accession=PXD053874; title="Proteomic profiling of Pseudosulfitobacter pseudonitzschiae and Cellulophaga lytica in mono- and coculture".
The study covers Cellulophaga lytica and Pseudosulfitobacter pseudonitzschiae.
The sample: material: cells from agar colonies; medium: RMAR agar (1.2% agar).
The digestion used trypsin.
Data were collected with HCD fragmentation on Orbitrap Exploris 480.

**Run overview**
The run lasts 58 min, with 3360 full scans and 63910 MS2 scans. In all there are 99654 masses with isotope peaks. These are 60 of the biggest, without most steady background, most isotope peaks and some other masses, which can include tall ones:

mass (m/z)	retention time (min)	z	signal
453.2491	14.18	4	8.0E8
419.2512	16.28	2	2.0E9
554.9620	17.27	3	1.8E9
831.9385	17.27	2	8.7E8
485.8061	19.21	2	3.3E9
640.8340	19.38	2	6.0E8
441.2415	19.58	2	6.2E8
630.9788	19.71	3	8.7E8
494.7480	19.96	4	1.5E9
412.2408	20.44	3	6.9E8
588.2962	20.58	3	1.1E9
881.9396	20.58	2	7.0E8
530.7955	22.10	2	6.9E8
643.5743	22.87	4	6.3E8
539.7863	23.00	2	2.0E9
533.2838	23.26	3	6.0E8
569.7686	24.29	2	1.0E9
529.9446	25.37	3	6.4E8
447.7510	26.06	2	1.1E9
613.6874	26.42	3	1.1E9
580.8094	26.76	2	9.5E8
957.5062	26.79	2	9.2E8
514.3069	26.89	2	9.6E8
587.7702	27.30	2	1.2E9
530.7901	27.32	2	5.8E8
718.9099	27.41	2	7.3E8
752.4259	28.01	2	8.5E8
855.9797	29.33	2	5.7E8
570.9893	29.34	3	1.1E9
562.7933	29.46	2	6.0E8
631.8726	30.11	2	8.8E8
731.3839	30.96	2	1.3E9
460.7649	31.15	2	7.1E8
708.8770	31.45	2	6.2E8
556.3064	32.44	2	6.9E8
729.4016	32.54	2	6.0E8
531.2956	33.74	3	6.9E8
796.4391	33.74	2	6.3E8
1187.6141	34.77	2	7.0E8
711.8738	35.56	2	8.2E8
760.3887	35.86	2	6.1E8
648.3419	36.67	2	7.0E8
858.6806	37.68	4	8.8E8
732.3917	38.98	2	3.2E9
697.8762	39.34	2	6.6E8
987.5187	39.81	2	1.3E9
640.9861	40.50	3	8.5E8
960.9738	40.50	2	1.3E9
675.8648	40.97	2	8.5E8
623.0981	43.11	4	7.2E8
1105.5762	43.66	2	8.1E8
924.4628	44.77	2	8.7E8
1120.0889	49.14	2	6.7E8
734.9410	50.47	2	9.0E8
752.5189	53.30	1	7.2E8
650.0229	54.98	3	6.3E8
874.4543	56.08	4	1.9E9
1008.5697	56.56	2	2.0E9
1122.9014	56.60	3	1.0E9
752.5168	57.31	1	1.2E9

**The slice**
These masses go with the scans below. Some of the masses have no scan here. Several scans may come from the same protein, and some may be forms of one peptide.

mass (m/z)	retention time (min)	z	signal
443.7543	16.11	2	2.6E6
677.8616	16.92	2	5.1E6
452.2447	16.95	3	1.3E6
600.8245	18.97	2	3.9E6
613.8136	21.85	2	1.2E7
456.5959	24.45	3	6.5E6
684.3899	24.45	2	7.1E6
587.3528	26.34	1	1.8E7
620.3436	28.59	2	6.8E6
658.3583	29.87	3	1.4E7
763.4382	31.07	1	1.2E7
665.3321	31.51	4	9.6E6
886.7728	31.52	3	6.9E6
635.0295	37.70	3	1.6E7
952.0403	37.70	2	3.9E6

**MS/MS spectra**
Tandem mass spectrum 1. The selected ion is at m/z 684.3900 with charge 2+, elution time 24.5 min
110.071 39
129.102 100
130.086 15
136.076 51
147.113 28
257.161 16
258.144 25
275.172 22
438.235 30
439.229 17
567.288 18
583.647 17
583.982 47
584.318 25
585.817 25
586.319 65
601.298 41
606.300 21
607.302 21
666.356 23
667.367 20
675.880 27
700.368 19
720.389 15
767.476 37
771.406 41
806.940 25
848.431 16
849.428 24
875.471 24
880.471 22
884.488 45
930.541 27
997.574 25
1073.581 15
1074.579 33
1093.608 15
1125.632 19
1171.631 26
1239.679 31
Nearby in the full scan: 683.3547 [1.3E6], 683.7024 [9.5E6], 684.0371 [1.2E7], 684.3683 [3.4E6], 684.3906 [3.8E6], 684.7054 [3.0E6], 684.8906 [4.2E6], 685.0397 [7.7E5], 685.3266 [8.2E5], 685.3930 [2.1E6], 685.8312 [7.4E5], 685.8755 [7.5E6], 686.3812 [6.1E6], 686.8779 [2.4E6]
Call: KNQLLAVYYQK, probability 0.99
Interpreted peaks: y1 +K (147.113) | y2 +Q (275.172) | y3 +Y (438.235) | y4 +Y (601.298) | y5 +V (700.368) | y6 +A (771.406) | y7 +L (884.488) | y8 +L (997.574) | y9 +Q (1125.632) | y10 +N (1239.679) | b7 (767.476) | b8 +Y (930.541) | b9 +Y (1093.608) | y1-H2O (129.102) | y1-NH3 (130.086) | y2-H2O (257.161) | y2-NH3 (258.144) | parent-NH3(2+) (675.880) | imm Y (136.076)
Looks chimeric with: STIHQVVNPPKELWGTSR, 3+, precursor 683.70. Ions: b4 (439.229) | b5 (567.288) | y5 (606.300) | b6 (666.356) | y7 (848.431) | b10 (1073.581)

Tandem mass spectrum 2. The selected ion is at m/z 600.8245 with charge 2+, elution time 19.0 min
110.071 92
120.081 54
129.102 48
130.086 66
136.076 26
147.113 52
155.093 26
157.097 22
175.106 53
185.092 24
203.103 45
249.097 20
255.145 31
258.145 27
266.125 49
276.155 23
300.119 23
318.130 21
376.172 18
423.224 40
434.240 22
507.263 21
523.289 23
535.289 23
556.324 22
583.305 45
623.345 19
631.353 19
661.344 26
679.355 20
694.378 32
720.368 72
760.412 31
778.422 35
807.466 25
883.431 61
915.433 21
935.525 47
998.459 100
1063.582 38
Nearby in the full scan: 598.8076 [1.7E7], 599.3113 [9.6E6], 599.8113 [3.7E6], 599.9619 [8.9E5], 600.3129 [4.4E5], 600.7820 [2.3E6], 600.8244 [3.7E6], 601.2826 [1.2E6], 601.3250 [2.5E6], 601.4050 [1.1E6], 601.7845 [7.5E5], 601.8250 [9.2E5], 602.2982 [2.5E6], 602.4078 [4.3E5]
Call: HQQIATVFEK, probability 0.99
Interpreted peaks: y1 +K (147.113) | y2 +E (276.155) | y3 +F (423.224) | y5 +TV (623.345) | y6 +A (694.378) | y7 +I (807.466) | y8 +Q (935.525) | y9 +Q (1063.582) | b2 +HQ (266.125) | b4 +QI (507.263) | b6 +AT (679.355) | b7 +V (778.422) | y1-H2O (129.102) | y1-NH3 (130.086) | y2-H2O (258.145) | y9-H2O(2+) (523.289) | b2-NH3 (249.097) | b3-H2O (376.172) | b6-H2O (661.344) | b7-H2O (760.412) | imm H (110.071) | imm F (120.081)
Looks chimeric with: TTDYGQTWTK, 2+, precursor 600.78. Ions: b2 (203.103) | b3 (318.130) | y3 (434.240) | y4 (535.289) | y6 (720.368) | y7 (883.431) | y8 (998.459)

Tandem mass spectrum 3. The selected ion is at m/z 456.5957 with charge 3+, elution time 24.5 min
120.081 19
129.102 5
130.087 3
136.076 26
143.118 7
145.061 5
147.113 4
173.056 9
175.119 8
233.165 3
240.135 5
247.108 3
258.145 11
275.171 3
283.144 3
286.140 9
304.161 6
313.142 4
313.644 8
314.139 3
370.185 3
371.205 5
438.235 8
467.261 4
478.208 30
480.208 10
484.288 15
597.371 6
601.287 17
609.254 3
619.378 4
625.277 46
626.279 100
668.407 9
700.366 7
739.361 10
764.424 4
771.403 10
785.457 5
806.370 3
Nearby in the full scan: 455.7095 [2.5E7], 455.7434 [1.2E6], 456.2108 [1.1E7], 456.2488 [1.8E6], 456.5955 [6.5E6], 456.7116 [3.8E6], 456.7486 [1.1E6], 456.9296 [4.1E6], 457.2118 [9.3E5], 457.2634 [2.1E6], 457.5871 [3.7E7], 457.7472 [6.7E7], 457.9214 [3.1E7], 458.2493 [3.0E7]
The same neutral mass as scan 1, at another charge and at about the same time. The peaks in common include that scan's y1, y2, y3, y5 and y6.
Call: KNQLLAVYYQK, probability 0.99
Interpreted peaks: y1 +K (147.113) | y2 +Q (275.171) | y3 +Y (438.235) | y5 +VY (700.366) | y6 +A (771.403) | b3 +KNQ (371.205) | b4 +L (484.288) | b5 +L (597.371) | b6 +A (668.407) | y1-H2O (129.102) | y1-NH3 (130.087) | y2-NH3 (258.145) | b4-NH3 (467.261) | imm Y (136.076)

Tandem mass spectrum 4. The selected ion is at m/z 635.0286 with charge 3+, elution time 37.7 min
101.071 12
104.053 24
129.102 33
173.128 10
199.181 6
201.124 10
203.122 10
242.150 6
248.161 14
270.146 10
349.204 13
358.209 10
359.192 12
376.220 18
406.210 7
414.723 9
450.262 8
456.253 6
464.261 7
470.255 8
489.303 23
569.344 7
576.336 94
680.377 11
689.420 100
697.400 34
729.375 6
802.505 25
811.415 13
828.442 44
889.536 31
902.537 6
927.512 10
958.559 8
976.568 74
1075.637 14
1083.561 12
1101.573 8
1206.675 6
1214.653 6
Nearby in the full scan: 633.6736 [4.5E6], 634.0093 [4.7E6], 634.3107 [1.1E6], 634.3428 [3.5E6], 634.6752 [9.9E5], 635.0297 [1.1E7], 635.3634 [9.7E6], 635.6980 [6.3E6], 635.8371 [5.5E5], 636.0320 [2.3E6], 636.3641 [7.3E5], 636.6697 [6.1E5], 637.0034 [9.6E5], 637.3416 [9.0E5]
Call: VKNNLQMVSSLLSLQTK, probability 0.99
Interpreted peaks: y2 +TK (248.161) | y3 +Q (376.220) | y4 +L (489.303) | y5 +S (576.336) | y6 +L (689.420) | y7 +L (802.505) | y8 +S (889.536) | y9 +S (976.568) | y10 +V (1075.637) | y11 +M (1206.675) | b4 (456.253) | b5 +L (569.344) | b6 +Q (697.400) | b6(2+) (349.204) | b7 +M (828.442) | b7(2+) (414.723) | b8 +V (927.512) | b8(2+) (464.261) | b10 +SS (1101.573) | b11 +L (1214.653) | y1-H2O (129.102) | y3-H2O (358.209) | y3-NH3 (359.192) | y9-H2O (958.559) | b6-NH3 (680.377) | b7-NH3 (811.415) | b7-NH3(2+) (406.210) | b10-H2O (1083.561) | int. SL-CO (173.128) | int. SL (201.124) | int. LQ (242.150) | imm Q (101.071) | imm M (104.053)

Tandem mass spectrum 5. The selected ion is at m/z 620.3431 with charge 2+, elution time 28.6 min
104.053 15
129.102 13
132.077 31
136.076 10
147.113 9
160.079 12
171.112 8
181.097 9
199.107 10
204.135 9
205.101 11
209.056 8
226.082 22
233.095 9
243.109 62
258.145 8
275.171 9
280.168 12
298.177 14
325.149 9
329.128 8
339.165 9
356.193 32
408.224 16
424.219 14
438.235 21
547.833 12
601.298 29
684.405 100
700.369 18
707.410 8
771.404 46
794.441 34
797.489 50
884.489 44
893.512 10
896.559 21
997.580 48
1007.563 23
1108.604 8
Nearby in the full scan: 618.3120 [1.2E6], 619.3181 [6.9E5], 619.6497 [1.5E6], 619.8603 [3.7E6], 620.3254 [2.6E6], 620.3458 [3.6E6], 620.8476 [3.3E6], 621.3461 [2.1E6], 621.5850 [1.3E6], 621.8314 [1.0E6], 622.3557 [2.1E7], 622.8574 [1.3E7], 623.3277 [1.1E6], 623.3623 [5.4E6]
Against scan 3, this peptide measures about 128.09 Da lighter. The peaks in common include that scan's y1, y2, y3, y5 and y6. Shifted by that mass: that scan's b3 to 243.109 (b2 here), b4 to 356.193 (b3 here).
Call: NQLLAVYYQK, probability 0.99
Interpreted peaks: y1 +K (147.113) | y2 +Q (275.171) | y3 +Y (438.235) | y4 +Y (601.298) | y5 +V (700.369) | y6 +A (771.404) | y7 +L (884.489) | y8 +L (997.580) | b2 +NQ (243.109) | b3 +L (356.193) | y1-H2O (129.102) | y2-NH3 (258.145) | y9-NH3 (1108.604) | b2-NH3 (226.082) | b3-NH3 (339.165) | int. AV (171.112) | imm Y (136.076)

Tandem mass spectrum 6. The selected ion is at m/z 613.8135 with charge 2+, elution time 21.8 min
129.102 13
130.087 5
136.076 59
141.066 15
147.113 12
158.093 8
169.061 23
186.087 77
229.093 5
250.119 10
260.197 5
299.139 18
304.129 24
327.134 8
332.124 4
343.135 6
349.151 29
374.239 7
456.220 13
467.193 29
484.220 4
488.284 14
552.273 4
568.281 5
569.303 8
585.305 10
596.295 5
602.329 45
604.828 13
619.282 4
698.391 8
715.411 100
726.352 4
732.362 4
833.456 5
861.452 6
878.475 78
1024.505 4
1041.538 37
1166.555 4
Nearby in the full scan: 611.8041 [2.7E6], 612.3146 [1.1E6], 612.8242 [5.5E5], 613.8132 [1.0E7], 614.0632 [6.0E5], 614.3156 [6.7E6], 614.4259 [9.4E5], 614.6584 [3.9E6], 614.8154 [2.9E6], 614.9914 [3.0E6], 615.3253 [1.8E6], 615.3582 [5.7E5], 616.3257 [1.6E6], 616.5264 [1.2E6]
Call: ANYYLNNNIK, probability 0.99
Interpreted peaks: y1 +K (147.113) | y2 +I (260.197) | y3 +N (374.239) | y4 +N (488.284) | y5 +N (602.329) | y6 +L (715.411) | y7 +Y (878.475) | y8 +Y (1041.538) | b2 +AN (186.087) | b3 +Y (349.151) | y1-H2O (129.102) | y1-NH3 (130.087) | y5-NH3 (585.305) | y7-NH3 (861.452) | y8-NH3 (1024.505) | b2-NH3 (169.061) | b3-NH3 (332.124) | a2 (158.093) | int. NN (229.093) | int. YY-CO (299.139) | int. YY (327.134) | int. NNN (343.135) | int. LNNN (456.220) | imm Y (136.076)

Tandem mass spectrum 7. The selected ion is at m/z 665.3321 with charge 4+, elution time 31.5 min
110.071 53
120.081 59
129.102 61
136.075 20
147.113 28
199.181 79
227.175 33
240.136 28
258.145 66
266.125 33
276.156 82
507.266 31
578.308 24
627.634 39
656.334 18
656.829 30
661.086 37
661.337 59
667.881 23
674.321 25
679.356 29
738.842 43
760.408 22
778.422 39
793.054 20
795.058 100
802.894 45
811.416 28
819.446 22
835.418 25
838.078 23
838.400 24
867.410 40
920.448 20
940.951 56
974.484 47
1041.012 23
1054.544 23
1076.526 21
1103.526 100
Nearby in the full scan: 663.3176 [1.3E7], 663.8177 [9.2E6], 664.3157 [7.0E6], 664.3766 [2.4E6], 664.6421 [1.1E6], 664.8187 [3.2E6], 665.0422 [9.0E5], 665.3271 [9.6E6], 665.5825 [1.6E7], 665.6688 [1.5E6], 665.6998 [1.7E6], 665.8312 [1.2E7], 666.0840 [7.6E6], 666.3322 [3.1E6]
Against scan 2, the neutral mass is about 1457.66 Da heavier. Recurring here: that scan's b2, b4, b6, b7, y1 and y2.
Call: HQQIATVFEKELENSEDRLDEK, probability 0.99
Interpreted peaks: y1 +K (147.113) | y2 +E (276.156) | y11(2+) (674.321) | y12(2+) +E (738.842) | y13(2+) +K (802.894) | y14(2+) +E (867.410) | y15(2+) +F (940.951) | y15(3+) (627.634) | y17(2+) +TV (1041.012) | y18(2+) +A (1076.526) | b2 +HQ (266.125) | b4 +QI (507.266) | b5 +A (578.308) | b6 +T (679.356) | b7 +V (778.422) | b9 +FE (1054.544) | b11(2+) +KE (656.334) | b20(3+) (795.058) | b21(3+) +E (838.078) | y1-H2O (129.102) | y2-H2O (258.145) | b6-H2O (661.337) | b7-H2O (760.408) | parent-NH3(4+) (661.086) | imm H (110.071) | imm F (120.081)

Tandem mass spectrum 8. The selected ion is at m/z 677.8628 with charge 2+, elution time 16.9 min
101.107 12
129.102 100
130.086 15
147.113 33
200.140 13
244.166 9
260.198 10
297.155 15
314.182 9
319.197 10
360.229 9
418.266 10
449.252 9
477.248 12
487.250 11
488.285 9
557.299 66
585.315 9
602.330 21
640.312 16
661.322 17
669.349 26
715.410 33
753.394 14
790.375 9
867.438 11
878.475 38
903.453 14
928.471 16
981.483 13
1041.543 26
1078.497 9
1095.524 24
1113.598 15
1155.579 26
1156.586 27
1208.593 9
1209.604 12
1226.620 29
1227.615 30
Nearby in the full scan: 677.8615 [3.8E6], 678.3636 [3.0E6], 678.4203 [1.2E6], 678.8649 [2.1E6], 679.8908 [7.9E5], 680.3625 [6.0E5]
Compared with scan 6, the neutral mass is about 128.10 Da heavier. Shared peaks include scan 6's y1, y2, y4, y5, y6, y7 and y8. Moved by the same mass: scan 6's b2 to 314.182 (b3 here), b3 to 477.248 (b4 here).
Call: KANYYLNNNIK, probability 0.99
Interpreted peaks: y1 +K (147.113) | y2 +I (260.198) | y4 +NN (488.285) | y5 +N (602.330) | y6 +L (715.410) | y7 +Y (878.475) | y8 +Y (1041.543) | y9 +N (1155.579) | y10 +A (1226.620) | b2 +KA (200.140) | b3 +N (314.182) | b4 +Y (477.248) | b5 +Y (640.312) | b6 +L (753.394) | b7 +N (867.438) | b8 +N (981.483) | b9 +N (1095.524) | y1-H2O (129.102) | y1-NH3 (130.086) | y10-NH3 (1209.604) | b3-NH3 (297.155) | b9-NH3 (1078.497) | a1 (101.107) | a4 (449.252) | parent-NH3(2+) (669.349) | y9 iso1 (1156.586) | y10 iso1 (1227.615)

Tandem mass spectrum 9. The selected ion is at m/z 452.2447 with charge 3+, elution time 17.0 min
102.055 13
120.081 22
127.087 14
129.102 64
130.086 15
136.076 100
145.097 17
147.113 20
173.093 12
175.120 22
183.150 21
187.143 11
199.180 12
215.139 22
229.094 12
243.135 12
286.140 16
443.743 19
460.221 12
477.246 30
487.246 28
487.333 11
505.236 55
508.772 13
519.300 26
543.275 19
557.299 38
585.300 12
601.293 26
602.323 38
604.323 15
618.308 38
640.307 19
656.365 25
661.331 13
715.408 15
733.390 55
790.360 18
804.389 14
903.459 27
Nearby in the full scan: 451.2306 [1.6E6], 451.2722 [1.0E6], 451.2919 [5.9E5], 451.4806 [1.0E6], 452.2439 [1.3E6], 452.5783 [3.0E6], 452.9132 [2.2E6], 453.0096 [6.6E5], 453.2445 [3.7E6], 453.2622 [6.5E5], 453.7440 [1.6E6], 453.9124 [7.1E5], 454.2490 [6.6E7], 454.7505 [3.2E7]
The same neutral mass as scan 8, at another charge and at about the same time. Shared peaks include that scan's b4, b5, y1, y5 and y6.
Call: KANYYLNNNIK, probability 0.90
Interpreted peaks: y1 +K (147.113) | y5 (602.323) | y6 +L (715.408) | b4 (477.246) | b5 +Y (640.307) | y1-H2O (129.102) | y1-NH3 (130.086) | y5-NH3 (585.300) | b4-NH3 (460.221) | int. YLNN (505.236) | imm Y (136.076)

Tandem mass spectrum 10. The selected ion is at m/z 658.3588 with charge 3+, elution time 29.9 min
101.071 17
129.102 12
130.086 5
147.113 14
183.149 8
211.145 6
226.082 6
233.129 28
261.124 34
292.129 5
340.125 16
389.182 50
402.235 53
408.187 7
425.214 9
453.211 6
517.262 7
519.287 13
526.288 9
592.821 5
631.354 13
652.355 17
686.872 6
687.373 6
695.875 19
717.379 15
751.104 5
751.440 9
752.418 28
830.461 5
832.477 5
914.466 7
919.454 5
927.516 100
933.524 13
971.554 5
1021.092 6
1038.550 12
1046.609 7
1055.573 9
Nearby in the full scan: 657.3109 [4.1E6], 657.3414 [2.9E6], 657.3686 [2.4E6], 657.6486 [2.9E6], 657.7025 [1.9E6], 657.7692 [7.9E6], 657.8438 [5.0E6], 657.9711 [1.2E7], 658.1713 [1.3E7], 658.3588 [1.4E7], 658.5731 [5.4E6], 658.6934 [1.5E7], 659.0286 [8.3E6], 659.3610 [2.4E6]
Call: QNNIIESQLTEKDSLLK, probability 0.90
Interpreted peaks: y1 +K (147.113) | y7 (832.477) | y8 +T (933.524) | y9 +L (1046.609) | y11(2+) +SQ (631.354) | y12(2+) +E (695.875) | y13(2+) +I (752.418) | y1-H2O (129.102) | y1-NH3 (130.086) | y12-H2O(2+) (686.872) | b2-NH3 (226.082) | b3-NH3 (340.125) | b4-NH3 (453.211) | a1 (101.071) | parent-H2O(3+) (652.355) | y12-H2O(2+) iso1 (687.373)

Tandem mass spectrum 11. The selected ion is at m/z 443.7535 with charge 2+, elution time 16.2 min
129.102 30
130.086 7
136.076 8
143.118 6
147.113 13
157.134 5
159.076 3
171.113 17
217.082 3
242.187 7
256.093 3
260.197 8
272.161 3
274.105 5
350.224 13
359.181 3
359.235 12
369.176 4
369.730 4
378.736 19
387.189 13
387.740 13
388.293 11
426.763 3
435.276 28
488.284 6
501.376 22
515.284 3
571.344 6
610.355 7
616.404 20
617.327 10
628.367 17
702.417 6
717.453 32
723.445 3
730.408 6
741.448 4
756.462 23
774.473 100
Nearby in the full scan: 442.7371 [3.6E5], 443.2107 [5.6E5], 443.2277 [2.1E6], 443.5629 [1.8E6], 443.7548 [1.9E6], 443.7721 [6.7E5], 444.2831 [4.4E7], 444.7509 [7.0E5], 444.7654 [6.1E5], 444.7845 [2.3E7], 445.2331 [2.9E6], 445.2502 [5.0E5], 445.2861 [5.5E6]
Call: GVIEGNIGK, probability 0.85
Interpreted peaks: y1 +K (147.113) | y5 (488.284) | y6 +E (617.327) | y7 +I (730.408) | y1-NH3 (130.086) | a2 (129.102) | a3 (242.187)
Looks chimeric with: LGTDIKIK, 2+, precursor 444.28. Ions: b2 (171.113) | y2 (260.197) | b3 (272.161) | b4 (387.189) | y3 (388.293) | y4 (501.376) | y5 (616.404) | b6 (628.367) | y6 (717.453) | b7 (741.448) | y7 (774.473)

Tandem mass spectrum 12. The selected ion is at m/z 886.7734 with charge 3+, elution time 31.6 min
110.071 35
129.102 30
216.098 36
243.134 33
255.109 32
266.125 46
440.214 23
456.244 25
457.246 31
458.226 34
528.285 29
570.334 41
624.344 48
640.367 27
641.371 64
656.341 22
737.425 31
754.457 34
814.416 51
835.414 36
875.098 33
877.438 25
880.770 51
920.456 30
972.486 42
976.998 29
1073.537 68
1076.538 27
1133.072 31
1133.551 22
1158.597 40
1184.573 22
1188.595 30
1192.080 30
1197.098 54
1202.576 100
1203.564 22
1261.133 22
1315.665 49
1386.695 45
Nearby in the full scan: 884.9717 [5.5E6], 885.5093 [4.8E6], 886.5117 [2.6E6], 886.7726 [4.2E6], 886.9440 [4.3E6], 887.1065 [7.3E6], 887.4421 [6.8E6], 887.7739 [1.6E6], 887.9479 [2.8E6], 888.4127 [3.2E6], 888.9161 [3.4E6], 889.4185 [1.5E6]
Same neutral mass as scan 7, in a different charge state and at about the same time. The peaks in common include scan 7's b2, b11(2+) and y18(2+).
Call: HQQIATVFEKELENSEDRLDEK, probability 0.90
Interpreted peaks: y18(2+) (1076.538) | y19(2+) +I (1133.072) | y20(2+) +Q (1197.098) | y21(2+) +Q (1261.133) | b2 +HQ (266.125) | b11(2+) (656.341) | b20(2+) (1192.080) | y1-H2O (129.102) | y20-NH3(2+) (1188.595) | parent-H2O(3+) (880.770) | imm H (110.071)

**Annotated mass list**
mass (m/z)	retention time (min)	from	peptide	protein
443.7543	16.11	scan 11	GVIEGNIGK	histidine kinase (F0RAE6)
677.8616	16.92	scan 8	KANYYLNNNIK	histidine kinase (F0RAE6)
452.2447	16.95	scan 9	KANYYLNNNIK	histidine kinase (F0RAE6)
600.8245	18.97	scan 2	HQQIATVFEK	histidine kinase (F0RAE6)
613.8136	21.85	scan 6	ANYYLNNNIK	histidine kinase (F0RAE6)
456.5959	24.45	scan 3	KNQLLAVYYQK	histidine kinase (F0RAE6)
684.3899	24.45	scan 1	KNQLLAVYYQK	histidine kinase (F0RAE6)
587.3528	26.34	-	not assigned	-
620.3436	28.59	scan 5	NQLLAVYYQK	histidine kinase (F0RAE6)
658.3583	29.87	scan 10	QNNIIESQLTEKDSLLK	histidine kinase (F0RAE6)
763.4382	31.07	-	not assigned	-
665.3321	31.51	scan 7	HQQIATVFEKELENSEDRLDEK	histidine kinase (F0RAE6)
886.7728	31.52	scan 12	HQQIATVFEKELENSEDRLDEK	histidine kinase (F0RAE6)
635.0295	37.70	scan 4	VKNNLQMVSSLLSLQTK	histidine kinase (F0RAE6)
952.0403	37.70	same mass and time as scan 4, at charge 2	VKNNLQMVSSLLSLQTK	histidine kinase (F0RAE6)

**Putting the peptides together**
- Scans 1, 2, 3, 4, 5, 6, 7, 8, 9, 10, 11 and 12: 9 peptides of histidine kinase (Celly_2692, F0RAE6). These scans cover residues 273-281, 354-364, 370-380, 394-415, 467-483 and 489-505 of its 676 residues.